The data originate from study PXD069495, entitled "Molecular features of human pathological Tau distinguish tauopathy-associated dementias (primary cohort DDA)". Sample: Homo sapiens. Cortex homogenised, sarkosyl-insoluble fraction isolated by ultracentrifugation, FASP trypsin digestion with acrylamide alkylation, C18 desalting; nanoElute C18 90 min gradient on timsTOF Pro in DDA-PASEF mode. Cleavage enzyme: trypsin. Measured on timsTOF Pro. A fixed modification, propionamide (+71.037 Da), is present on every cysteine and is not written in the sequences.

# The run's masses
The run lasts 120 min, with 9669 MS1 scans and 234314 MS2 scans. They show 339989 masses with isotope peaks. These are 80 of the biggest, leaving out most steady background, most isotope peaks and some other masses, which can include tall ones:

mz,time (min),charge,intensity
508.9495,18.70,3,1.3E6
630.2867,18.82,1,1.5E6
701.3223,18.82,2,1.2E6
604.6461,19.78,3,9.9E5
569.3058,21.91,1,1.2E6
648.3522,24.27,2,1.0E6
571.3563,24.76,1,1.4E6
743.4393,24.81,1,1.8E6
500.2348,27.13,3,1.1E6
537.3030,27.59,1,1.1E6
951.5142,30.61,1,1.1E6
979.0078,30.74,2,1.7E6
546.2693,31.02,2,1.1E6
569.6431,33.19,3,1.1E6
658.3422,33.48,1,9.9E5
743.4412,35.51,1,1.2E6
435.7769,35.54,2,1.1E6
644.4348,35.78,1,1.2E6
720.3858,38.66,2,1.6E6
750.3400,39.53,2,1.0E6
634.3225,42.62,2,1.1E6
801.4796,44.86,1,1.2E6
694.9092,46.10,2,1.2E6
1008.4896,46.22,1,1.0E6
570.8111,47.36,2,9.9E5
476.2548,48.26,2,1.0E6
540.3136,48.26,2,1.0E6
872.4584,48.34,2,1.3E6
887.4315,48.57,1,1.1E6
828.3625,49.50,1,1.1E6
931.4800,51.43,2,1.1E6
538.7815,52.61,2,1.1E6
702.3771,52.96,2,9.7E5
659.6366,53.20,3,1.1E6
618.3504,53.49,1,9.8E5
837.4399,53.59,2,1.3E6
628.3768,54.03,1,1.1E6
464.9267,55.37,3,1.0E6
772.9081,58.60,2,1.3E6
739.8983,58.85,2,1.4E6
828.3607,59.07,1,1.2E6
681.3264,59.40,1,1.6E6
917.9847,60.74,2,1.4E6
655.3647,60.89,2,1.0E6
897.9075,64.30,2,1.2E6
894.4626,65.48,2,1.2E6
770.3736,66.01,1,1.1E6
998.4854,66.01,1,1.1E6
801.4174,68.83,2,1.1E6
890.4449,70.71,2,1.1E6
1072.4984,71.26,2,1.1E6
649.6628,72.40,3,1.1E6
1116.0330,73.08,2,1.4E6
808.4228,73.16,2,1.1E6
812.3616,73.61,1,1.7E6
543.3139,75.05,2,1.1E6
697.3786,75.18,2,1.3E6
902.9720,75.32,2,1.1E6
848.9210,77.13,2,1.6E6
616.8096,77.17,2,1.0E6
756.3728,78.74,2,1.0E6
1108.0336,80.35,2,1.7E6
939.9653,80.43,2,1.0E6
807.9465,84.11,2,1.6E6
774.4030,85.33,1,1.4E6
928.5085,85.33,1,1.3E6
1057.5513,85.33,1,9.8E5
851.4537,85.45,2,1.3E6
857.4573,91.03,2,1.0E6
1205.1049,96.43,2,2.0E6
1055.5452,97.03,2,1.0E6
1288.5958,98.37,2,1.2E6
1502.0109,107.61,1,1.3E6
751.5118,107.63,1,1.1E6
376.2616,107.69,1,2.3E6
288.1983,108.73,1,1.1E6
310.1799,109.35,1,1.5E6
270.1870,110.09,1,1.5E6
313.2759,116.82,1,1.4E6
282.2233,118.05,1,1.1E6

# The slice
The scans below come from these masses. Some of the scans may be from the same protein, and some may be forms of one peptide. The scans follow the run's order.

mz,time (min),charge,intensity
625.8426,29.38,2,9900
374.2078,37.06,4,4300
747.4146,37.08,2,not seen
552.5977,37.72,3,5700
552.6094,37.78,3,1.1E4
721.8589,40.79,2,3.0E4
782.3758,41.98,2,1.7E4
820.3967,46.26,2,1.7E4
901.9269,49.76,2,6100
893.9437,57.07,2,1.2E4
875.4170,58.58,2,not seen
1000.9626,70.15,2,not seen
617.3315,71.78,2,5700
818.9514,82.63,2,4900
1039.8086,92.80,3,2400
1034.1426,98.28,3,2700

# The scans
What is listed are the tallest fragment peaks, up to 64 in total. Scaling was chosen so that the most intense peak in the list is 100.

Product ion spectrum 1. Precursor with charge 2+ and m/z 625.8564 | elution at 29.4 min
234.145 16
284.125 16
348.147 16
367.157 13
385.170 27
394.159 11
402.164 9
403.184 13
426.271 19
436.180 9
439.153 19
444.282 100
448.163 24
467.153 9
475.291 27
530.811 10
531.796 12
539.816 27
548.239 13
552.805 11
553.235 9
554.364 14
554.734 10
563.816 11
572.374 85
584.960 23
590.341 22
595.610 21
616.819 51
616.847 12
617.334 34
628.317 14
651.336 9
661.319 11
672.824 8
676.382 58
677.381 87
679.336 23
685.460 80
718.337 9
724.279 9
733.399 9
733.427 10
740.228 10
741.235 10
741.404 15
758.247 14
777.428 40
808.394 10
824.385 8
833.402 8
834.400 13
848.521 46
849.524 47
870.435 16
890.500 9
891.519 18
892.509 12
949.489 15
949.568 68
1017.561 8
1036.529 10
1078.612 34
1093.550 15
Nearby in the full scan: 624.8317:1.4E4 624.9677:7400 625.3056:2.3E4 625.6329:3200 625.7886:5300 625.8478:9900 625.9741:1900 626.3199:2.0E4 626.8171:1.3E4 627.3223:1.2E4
Labelled peaks: none made
Suggested sequence: none found

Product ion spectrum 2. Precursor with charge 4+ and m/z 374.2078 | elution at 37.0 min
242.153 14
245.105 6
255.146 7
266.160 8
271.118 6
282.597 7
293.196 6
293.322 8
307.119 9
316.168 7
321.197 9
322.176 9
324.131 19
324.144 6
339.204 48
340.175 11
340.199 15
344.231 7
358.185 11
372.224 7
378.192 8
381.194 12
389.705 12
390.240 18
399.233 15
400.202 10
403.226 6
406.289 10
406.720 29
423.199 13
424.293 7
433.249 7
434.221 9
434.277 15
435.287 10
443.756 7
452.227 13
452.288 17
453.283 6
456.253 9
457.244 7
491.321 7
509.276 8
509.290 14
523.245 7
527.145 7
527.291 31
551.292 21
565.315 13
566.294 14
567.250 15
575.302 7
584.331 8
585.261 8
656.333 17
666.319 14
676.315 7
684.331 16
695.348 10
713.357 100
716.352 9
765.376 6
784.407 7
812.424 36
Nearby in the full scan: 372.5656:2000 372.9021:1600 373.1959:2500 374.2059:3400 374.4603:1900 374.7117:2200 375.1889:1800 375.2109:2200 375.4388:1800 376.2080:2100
Labelled peaks:
* 390.240 = y3
* 527.291 = y4
* 656.333 = y5
* 713.357 = y6
* 812.424 = y7
* 406.720 = y7 2+
* 456.253 = y8 2+
* 242.153 = b2
* 339.204 = b3
* 452.288 = b4
* 372.224 = y3-H2O
* 509.276 = y4-H2O
* 255.146 = y4-H2O 2+
* 695.348 = y6-H2O
* 321.197 = b3-H2O
* 322.176 = b3-NH3
* 434.277 = b4-H2O
* 565.315 = b5-H2O
* 566.294 = b5-NH3
* 424.293 = a4
* 266.160 = int. HK
* 324.131 = int. GEH
* 423.199 = int. VGEH
* 452.227 = int. GEHK
Suggested sequence: QLPIMVVGEHKDK (99%)
Protein: WD repeat-containing protein 47 (WDR47, O94967)

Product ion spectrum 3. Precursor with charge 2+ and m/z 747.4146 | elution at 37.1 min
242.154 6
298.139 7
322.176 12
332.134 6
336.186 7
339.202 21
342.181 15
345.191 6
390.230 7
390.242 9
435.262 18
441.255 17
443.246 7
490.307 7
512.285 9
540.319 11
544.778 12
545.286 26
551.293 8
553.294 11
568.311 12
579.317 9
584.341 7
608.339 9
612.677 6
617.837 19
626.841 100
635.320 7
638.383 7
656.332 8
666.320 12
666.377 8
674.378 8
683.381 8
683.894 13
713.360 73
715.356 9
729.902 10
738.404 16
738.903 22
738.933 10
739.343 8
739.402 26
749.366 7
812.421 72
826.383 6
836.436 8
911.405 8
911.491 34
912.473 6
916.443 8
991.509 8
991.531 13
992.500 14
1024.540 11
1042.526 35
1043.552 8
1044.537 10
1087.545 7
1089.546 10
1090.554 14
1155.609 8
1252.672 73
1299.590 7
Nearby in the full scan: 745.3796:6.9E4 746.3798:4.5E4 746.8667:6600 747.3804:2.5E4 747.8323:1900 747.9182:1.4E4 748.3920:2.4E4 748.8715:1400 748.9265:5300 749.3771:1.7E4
Same neutral mass as scan 2, in a different charge state and at about the same time. The peaks in common include that scan's b2, b3, y3, y5, y6 and y7.
Labelled peaks:
* 390.230 = y3
* 656.332 = y5
* 713.360 = y6
* 812.421 = y7
* 911.491 = y8
* 1042.526 = y9
* 1155.609 = y10
* 1252.672 = y11
* 626.841 = y11 2+
* 683.381 = y12 2+
* 242.154 = b2
* 339.202 = b3
* 1024.540 = y9-H2O
* 617.837 = y11-H2O 2+
* 674.378 = y12-H2O 2+
* 322.176 = b3-NH3
* 435.262 = b4-NH3
* 1087.545 = b10-NH3
* 608.339 = b11-NH3 2+
* 738.404 = precursor-H2O 2+
* 738.903 = precursor-NH3 2+
* 342.181 = int. PIM
* 441.255 = int. PIMV
* 540.319 = int. PIMVV
* 739.402 = precursor-NH3 2+ M+1
Suggested sequence: QLPIMVVGEHKDK (99%)
Protein: WD repeat-containing protein 47 (WDR47, O94967)

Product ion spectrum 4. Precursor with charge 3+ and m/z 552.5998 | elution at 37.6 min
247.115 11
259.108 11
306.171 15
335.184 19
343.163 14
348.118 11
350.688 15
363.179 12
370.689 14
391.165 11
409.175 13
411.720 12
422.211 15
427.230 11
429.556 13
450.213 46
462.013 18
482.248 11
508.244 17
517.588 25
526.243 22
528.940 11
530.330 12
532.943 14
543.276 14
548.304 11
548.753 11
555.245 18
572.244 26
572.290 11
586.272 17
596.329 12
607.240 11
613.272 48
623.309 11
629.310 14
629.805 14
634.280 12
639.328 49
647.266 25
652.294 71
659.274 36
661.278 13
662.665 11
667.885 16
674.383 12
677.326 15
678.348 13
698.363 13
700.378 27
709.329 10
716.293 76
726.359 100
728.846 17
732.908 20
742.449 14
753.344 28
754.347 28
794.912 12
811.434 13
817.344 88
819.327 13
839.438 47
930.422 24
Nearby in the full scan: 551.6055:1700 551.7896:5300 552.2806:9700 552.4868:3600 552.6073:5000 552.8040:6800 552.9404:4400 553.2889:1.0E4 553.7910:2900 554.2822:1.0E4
Labelled peaks:
* 409.175 = y3
* 572.244 = y4
* 659.274 = y5
* 716.293 = y6
* 817.344 = y7
* 930.422 = y8
* 450.213 = b5
* 613.272 = b6
* 726.359 = b7
* 839.438 = b8
* 391.165 = y3-H2O
* 508.244 = y4-CH4SO
* 652.294 = y6-CH4SO
* 753.344 = y7-CH4SO
* 698.363 = a7
* 363.179 = int. PGAH
* 526.243 = int. PGAHY
* 639.328 = int. PGAHYL
Suggested sequence: SPGAHYLLTGSYDM[Oxidation]K (99%)
Protein: WD repeat-containing protein 47 (WDR47, O94967)

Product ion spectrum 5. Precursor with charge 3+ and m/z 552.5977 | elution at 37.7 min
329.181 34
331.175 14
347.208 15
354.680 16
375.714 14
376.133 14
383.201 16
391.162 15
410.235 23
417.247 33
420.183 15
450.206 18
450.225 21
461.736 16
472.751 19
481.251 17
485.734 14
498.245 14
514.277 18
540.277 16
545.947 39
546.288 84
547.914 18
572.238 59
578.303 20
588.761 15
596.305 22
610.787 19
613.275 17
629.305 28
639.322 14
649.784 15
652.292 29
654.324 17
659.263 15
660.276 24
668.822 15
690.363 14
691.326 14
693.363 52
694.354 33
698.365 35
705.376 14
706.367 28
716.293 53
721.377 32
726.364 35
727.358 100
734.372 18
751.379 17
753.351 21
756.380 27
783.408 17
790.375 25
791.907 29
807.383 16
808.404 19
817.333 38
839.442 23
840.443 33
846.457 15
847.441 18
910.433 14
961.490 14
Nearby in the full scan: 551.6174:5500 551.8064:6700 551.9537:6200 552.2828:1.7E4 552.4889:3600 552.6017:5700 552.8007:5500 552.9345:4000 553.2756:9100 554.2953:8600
Same precursor as scan 4 and at about the same time. Shared peaks include scan 4's b5, b6, b7, b8, y4, y5, y6 and y7.
Labelled peaks:
* 572.238 = y4
* 659.263 = y5
* 716.293 = y6
* 817.333 = y7
* 450.206 = b5
* 613.275 = b6
* 726.364 = b7
* 839.442 = b8
* 391.162 = y3-H2O
* 652.292 = y6-CH4SO
* 354.680 = b7-H2O 2+
* 461.736 = b9-H2O 2+
* 698.365 = a7
Suggested sequence: SPGAHYLLTGSYDM[Oxidation]K (99%)
Protein: WD repeat-containing protein 47 (WDR47, O94967)

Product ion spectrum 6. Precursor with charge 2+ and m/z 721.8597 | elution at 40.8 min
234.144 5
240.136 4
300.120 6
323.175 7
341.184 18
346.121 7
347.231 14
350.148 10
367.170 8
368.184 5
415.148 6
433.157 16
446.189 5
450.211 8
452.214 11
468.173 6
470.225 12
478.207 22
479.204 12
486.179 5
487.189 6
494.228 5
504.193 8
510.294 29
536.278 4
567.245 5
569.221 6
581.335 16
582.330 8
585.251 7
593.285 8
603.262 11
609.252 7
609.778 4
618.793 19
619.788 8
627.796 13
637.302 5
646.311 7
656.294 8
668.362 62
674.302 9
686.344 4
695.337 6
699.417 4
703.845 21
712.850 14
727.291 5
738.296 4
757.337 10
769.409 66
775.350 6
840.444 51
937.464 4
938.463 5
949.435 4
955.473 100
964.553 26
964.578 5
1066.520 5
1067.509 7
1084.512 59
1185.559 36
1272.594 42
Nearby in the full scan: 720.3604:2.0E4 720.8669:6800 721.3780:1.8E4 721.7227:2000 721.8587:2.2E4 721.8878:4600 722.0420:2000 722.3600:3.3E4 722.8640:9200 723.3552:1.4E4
Labelled peaks:
* 234.144 = y2
* 347.231 = y3
* 510.294 = y4
* 581.335 = y5
* 668.362 = y6
* 769.409 = y7
* 840.444 = y8
* 955.473 = y9
* 1084.512 = y10
* 1185.559 = y11
* 593.285 = y11 2+
* 1272.594 = y12
* 603.262 = b6
* 674.302 = b7
* 775.350 = b8
* 937.464 = y9-H2O
* 938.463 = y9-NH3
* 1066.520 = y10-H2O
* 1067.509 = y10-NH3
* 627.796 = y12-H2O 2+
* 240.136 = b3-H2O
* 341.184 = b4-H2O
* 470.225 = b5-H2O
* 585.251 = b6-H2O
* 656.294 = b7-H2O
* 757.337 = b8-H2O
* 712.850 = precursor-H2O 2+
* 433.157 = int. STED
Suggested sequence: GLSTEDATSAYISK (99%)
Protein: Acyl-CoA-binding domain-containing protein 7 (ACBD7, Q8N6N7)

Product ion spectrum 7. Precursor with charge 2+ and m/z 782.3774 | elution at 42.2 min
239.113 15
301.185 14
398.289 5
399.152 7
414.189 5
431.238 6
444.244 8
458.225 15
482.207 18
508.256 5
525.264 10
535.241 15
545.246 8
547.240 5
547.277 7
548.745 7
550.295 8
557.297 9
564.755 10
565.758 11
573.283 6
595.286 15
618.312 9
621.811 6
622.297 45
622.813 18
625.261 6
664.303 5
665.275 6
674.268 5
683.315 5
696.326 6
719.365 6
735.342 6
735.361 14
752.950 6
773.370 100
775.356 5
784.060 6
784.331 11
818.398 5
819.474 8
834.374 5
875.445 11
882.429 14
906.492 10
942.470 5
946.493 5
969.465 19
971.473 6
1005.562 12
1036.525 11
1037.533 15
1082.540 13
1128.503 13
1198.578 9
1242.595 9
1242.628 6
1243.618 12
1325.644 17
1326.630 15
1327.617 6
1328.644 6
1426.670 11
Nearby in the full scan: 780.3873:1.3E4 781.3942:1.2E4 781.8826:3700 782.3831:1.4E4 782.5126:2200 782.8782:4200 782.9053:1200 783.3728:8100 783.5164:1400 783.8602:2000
Labelled peaks:
* 535.241 = y5
* 735.361 = y7
* 882.429 = y8
* 969.465 = y9
* 1082.540 = y10
* 1325.644 = y12
* 1426.670 = y13
* 239.113 = b2
* 482.207 = b4
* 595.286 = b5
* 942.470 = b8
* 664.303 = b6-H2O
* 773.370 = precursor-H2O 2+
* 458.225 = int. TQDL
Suggested sequence: HTQDLSFLSSSADR (99%)
Protein: WD repeat-containing protein 47 (WDR47, O94967)

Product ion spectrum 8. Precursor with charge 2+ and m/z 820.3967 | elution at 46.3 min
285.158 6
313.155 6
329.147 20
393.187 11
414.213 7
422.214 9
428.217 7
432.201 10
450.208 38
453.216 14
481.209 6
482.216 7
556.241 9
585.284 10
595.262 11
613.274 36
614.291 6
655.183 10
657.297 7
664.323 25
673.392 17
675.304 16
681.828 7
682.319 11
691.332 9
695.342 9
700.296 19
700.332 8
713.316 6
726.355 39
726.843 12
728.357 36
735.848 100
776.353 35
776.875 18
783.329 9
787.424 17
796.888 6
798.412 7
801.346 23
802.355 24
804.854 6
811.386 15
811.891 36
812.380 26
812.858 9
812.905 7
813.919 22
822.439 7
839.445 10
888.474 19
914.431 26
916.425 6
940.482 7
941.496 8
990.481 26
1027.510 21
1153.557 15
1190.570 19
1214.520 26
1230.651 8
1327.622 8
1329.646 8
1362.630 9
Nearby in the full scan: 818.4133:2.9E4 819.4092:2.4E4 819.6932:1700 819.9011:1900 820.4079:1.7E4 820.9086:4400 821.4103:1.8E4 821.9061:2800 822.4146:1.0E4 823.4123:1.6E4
Relative to scan 5, this peptide measures about 15.99 Da lighter. Recurring here: scan 5's b5, b6, b7 and b8. Shifted by that mass: scan 5's y4 to 556.241, y6 to 700.296, y7 to 801.346.
Labelled peaks:
* 393.187 = y3
* 556.241 = y4
* 700.296 = y6
* 801.346 = y7
* 914.431 = y8
* 1027.510 = y9
* 1190.570 = y10
* 1327.622 = y11
* 664.323 = y11 2+
* 728.357 = y13 2+
* 776.875 = y14 2+
* 313.155 = b4
* 450.208 = b5
* 613.274 = b6
* 726.355 = b7
* 839.445 = b8
* 940.482 = b9
* 1362.630 = b13
* 681.828 = b13 2+
* 783.329 = y7-H2O
* 691.332 = y12-NH3 2+
* 432.201 = b5-H2O
* 595.262 = b6-H2O
* 422.214 = a5
* 811.386 = precursor-H2O 2+
* 811.891 = precursor-NH3 2+
* 414.213 = int. HYL
Suggested sequence: SPGAHYLLTGSYDMK (99%)
Protein: WD repeat-containing protein 47 (WDR47, O94967)

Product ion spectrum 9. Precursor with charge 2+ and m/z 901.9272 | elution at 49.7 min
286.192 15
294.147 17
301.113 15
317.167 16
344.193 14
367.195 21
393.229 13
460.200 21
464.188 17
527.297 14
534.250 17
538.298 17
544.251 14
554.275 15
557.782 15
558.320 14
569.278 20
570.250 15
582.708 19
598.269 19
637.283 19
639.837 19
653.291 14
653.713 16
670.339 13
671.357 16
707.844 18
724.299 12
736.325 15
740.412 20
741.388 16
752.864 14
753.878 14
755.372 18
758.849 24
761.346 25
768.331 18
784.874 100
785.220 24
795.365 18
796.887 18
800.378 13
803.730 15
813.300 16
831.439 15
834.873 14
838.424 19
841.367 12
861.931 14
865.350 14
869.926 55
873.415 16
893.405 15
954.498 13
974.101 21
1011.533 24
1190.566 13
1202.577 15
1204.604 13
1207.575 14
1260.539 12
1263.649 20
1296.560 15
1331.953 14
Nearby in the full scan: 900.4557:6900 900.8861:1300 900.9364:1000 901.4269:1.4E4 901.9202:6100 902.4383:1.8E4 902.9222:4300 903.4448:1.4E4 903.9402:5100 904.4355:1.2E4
Labelled peaks:
* 294.147 = y2
* 707.844 = y12 2+
* 784.874 = y14 2+
* 873.415 = b8
* 869.926 = precursor-CH4SO 2+
* 893.405 = precursor-NH3 2+
Suggested sequence: FSPGAHYLLTGSYDM[Oxidation]K (90%)
Protein: WD repeat-containing protein 47 (WDR47, O94967)

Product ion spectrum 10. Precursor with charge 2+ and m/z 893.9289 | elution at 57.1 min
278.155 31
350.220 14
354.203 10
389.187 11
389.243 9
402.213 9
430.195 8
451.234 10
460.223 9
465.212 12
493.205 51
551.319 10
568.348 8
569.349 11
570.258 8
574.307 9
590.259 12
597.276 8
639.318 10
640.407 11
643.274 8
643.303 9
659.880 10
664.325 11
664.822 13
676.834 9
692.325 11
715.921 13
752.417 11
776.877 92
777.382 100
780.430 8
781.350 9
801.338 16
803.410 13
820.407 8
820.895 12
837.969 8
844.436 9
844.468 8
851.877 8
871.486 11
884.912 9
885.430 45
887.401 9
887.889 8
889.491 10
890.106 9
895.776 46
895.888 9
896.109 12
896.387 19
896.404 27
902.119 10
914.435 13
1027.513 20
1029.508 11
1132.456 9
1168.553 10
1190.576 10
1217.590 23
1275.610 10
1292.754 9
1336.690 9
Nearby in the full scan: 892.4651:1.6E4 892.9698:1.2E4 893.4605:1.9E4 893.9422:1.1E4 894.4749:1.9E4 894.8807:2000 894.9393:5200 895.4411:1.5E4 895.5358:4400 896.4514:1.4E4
Relative to scan 8, this peptide measures about 147.06 Da heavier. Shared peaks include scan 8's y7, y8, y9, y10, y11 2+ and y14 2+. Shifted by that mass: that scan's b4 to 460.223 (b5 here), b5 to 597.276 (b6 here).
Labelled peaks:
* 278.155 = y2
* 643.274 = y5
* 801.338 = y7
* 914.435 = y8
* 1027.513 = y9
* 1190.576 = y10
* 664.325 = y11 2+
* 776.877 = y14 2+
* 820.407 = y15 2+
* 389.187 = b4
* 460.223 = b5
* 597.276 = b6
* 896.404 = y8-H2O
* 884.912 = precursor-H2O 2+
* 885.430 = precursor-NH3 2+
* 664.822 = y11 2+ M+1
* 777.382 = y14 2+ M+1
Suggested sequence: FSPGAHYLLTGSYDMK (99%)
Protein: WD repeat-containing protein 47 (WDR47, O94967)

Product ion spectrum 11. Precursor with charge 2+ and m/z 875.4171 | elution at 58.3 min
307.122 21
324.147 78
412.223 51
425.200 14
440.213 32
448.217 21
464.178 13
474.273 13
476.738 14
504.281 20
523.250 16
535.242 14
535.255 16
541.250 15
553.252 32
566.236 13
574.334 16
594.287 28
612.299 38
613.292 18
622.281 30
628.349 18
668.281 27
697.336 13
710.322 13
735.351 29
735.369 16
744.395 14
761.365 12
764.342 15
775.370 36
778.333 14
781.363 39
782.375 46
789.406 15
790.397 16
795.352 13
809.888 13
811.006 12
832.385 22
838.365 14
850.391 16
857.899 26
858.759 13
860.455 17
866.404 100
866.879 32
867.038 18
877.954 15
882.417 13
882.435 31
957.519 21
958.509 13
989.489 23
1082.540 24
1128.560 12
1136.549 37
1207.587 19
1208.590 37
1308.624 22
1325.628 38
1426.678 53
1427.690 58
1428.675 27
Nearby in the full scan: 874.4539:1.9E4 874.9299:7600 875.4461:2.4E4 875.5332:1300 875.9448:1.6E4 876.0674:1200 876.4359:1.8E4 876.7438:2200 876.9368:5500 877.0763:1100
Compared with scan 7, this peptide measures about 186.08 Da heavier. Recurring here: scan 7's y5, y7, y8, y10, y12 and y13. Moved by the same mass: scan 7's b2 to 425.200 (b3 here), b4 to 668.281 (b5 here), b5 to 781.363 (b6 here), b8 to 1128.560 (b9 here).
Labelled peaks:
* 448.217 = y4
* 535.242 = y5
* 622.281 = y6
* 735.369 = y7
* 882.435 = y8
* 1082.540 = y10
* 1325.628 = y12
* 1426.678 = y13
* 782.375 = y14 2+
* 324.147 = b2
* 425.200 = b3
* 553.252 = b4
* 668.281 = b5
* 781.363 = b6
* 1128.560 = b9
* 1308.624 = y12-NH3
* 764.342 = b6-NH3
* 850.391 = b7-H2O
* 866.404 = precursor-H2O 2+
* 1427.690 = y13 M+1
Suggested sequence: WHTQDLSFLSSSADR (99%)
Protein: WD repeat-containing protein 47 (WDR47, O94967)
Probably co-isolated: GPDGLTAFEATDNQAIK (2+, m/z 874.43): b5 440.213, b7 612.299, y8 860.455, y9 989.489

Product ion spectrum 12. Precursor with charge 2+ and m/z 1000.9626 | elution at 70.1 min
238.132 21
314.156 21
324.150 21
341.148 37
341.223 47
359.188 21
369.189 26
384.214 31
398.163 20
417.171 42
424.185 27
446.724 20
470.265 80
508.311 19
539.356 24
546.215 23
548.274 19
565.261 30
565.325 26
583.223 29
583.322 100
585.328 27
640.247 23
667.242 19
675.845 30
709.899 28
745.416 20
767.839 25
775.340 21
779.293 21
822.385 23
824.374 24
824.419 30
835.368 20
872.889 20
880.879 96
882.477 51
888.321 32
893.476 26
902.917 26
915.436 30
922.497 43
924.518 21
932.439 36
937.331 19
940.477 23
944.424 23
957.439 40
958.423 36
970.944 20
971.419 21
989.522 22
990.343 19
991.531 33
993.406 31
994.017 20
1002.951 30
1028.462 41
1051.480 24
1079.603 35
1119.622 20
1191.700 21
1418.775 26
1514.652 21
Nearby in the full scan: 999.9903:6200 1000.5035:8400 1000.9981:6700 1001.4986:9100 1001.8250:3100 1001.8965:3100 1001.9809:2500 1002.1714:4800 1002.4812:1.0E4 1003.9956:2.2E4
Labelled peaks:
* 341.223 = b3
* 470.265 = b4
* 824.419 = b7
* 1514.652 = y12-NH3
Suggested sequence: NLIEPEQCTFCFTASR (60%) or anything else (40%)
Protein: Ubiquitin carboxyl-terminal hydrolase 19 (USP19, O94966), if the peptide is right

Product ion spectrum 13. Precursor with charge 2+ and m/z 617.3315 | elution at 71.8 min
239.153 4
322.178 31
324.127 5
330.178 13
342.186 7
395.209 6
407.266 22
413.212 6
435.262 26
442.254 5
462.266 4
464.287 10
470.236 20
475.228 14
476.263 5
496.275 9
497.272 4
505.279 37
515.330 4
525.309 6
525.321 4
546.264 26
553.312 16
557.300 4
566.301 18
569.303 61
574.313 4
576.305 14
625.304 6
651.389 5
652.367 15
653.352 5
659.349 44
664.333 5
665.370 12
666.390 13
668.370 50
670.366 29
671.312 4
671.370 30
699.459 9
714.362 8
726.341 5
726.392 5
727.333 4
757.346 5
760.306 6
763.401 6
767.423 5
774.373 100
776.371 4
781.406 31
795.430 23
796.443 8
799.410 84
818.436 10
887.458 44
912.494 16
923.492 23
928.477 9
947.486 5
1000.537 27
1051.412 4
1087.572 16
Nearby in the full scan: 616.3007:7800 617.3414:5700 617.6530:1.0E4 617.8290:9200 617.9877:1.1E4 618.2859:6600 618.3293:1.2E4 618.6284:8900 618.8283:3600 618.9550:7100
Labelled peaks:
* 413.212 = y3
* 470.236 = y4
* 569.303 = y5
* 668.370 = y6
* 799.410 = y7
* 912.494 = y8
* 505.279 = y9 2+
* 322.178 = b3
* 435.262 = b4
* 566.301 = b5
* 665.370 = b6
* 1087.572 = b10
* 395.209 = y3-H2O
* 781.406 = y7-H2O
* 496.275 = y9-H2O 2+
* 553.312 = y10-NH3 2+
* 407.266 = a4
* 342.186 = int. PIM
Suggested sequence: [Gln->pyro-Glu]-QLPIMVVGEHK (90%)
Protein: WD repeat-containing protein 47 (WDR47, O94967)
Probably co-isolated: FSLIDLAGNER (2+, m/z 617.83): y4 475.228, y5 546.264, b5 576.305, y6 659.349, y7 774.373, y8 887.458, y9 1000.537

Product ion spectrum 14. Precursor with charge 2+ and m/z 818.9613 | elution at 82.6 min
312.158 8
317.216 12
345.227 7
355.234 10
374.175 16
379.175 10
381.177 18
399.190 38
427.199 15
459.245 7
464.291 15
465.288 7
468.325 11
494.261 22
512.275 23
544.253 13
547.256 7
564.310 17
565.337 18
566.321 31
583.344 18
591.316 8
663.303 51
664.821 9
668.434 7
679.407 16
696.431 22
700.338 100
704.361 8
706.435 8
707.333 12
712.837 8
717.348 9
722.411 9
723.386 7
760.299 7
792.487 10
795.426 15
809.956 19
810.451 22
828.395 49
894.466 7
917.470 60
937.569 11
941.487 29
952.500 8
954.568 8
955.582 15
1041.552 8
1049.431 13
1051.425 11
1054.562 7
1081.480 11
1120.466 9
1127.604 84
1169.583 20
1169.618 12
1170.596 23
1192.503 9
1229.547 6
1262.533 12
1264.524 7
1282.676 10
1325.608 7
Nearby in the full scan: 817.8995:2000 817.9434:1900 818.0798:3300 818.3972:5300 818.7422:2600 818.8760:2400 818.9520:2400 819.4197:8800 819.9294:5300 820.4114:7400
Labelled peaks:
* 700.338 = y6
* 828.395 = y7
* 941.487 = y8
* 1054.562 = y9
* 1169.583 = y10
* 1282.676 = y11
* 355.234 = b3
* 583.344 = b5
* 696.431 = b6
* 937.569 = b8
* 565.337 = b5-H2O
* 566.321 = b5-NH3
* 679.407 = b6-NH3
* 792.487 = b7-NH3
* 668.434 = a6
* 809.956 = precursor-H2O 2+
* 810.451 = precursor-NH3 2+
* 1170.596 = y10 M+1
Suggested sequence: QLLLDILQPQQN[Deamidated]GR (70%) or QLLLDILQPQ[Deamidated]QNGR (10%) or QLLLDILQPQQ[Deamidated]NGR (5%) or anything else (15%)
The doubt is over which residue is modified.
Protein: Phosphorylase b kinase regulatory subunit beta (PHKB, Q93100)

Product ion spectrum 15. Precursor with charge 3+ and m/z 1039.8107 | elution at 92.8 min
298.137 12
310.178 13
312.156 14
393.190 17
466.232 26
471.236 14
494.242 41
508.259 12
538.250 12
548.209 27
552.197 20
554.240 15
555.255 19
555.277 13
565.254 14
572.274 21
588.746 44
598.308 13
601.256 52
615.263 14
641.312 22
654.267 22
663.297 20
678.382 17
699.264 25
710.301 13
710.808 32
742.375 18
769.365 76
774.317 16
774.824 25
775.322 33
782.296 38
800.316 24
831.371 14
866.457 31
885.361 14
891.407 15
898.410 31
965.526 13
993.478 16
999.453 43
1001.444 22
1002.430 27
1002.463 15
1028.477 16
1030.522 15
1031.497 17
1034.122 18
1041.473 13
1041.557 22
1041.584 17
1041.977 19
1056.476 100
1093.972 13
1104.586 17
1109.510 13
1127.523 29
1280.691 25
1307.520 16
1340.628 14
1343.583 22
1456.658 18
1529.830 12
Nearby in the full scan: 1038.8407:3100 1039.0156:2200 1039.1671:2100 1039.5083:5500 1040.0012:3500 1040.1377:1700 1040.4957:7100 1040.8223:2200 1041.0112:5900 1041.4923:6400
Labelled peaks:
* 393.190 = y3
* 494.242 = y4
* 641.312 = y5
* 769.365 = y6
* 898.410 = y7
* 999.453 = y8
* 1056.476 = y9
* 1127.523 = y10
* 1343.583 = y12
* 1456.658 = y13
* 1001.444 = b8
* 312.156 = y5-H2O 2+
* 1109.510 = y10-H2O
* 555.255 = y10-H2O 2+
* 663.297 = y12-H2O 2+
* 554.240 = b5-NH3
* 1034.122 = precursor-NH3 3+
Suggested sequence: QVEVDCQQCMLEILDTAGTEQFTAM[Oxidation]R (90%)
Protein: Ras-related protein Rap-1A (RAP1A, P62834)
Probably co-isolated: YADDSFTPAFVSTVGIDFK (2+, m/z 1040.50): y6 678.382, b6 699.264, y8 866.457, y9 965.526, y12 1280.691

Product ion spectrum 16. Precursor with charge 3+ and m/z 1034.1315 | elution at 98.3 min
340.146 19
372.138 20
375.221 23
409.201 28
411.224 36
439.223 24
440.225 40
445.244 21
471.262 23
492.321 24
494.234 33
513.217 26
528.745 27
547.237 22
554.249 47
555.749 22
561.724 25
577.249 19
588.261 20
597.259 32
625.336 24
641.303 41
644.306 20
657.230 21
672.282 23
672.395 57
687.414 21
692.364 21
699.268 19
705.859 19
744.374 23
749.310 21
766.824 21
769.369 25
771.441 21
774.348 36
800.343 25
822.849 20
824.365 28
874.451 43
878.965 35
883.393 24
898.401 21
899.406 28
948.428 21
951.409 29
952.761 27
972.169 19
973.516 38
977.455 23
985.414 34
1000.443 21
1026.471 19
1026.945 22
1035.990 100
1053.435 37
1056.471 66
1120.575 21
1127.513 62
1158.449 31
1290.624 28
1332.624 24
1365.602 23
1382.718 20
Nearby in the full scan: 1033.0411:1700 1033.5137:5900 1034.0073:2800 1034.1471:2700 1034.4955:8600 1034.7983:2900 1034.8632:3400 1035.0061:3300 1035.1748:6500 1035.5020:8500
Relative to scan 15, the neutral mass is about 17.04 Da lighter. Recurring here: that scan's y4, y5, y6, y7, y9 and y10.
Labelled peaks:
* 494.234 = y4
* 641.303 = y5
* 769.369 = y6
* 898.401 = y7
* 1056.471 = y9
* 528.745 = y9 2+
* 1127.513 = y10
* 672.282 = y12 2+
* 340.146 = b3
* 439.223 = b4
* 554.249 = b5
* 1158.449 = b9
* 555.749 = y10-NH3 2+
* 411.224 = a4
* 547.237 = int. QCML
Suggested sequence: [Gln->pyro-Glu]-QVEVDCQQCMLEILDTAGTEQFTAM[Oxidation]R (90%)
Protein: Ras-related protein Rap-1A (RAP1A, P62834)

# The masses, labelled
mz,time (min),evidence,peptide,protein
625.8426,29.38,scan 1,no label,-
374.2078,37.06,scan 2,QLPIMVVGEHKDK,WDR47
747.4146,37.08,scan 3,QLPIMVVGEHKDK,WDR47
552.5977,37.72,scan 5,SPGAHYLLTGSYDM[Oxidation]K,WDR47
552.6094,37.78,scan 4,SPGAHYLLTGSYDM[Oxidation]K,WDR47
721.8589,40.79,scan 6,GLSTEDATSAYISK,ACBD7
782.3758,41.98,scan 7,HTQDLSFLSSSADR,WDR47
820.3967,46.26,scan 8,SPGAHYLLTGSYDMK,WDR47
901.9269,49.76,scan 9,FSPGAHYLLTGSYDM[Oxidation]K,WDR47
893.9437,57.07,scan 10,FSPGAHYLLTGSYDMK,WDR47
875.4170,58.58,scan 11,WHTQDLSFLSSSADR,WDR47
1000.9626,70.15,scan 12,NLIEPEQCTFCFTASR (uncertain),"USP19, if the peptide is right"
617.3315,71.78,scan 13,[Gln->pyro-Glu]-QLPIMVVGEHK,WDR47
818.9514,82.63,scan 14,QLLLDILQPQQN[Deamidated]GR (site uncertain),PHKB
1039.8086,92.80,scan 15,QVEVDCQQCMLEILDTAGTEQFTAM[Oxidation]R,RAP1A
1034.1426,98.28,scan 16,[Gln->pyro-Glu]-QVEVDCQQCMLEILDTAGTEQFTAM[Oxidation]R,RAP1A

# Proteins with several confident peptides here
- Scans 2, 3, 4, 5, 7, 8, 9, 10, 11 and 13: 6 peptides of WD repeat-containing protein 47 (WDR47, O94967). These scans cover residues 850-865, 878-890 and 896-910 of its 919 residues.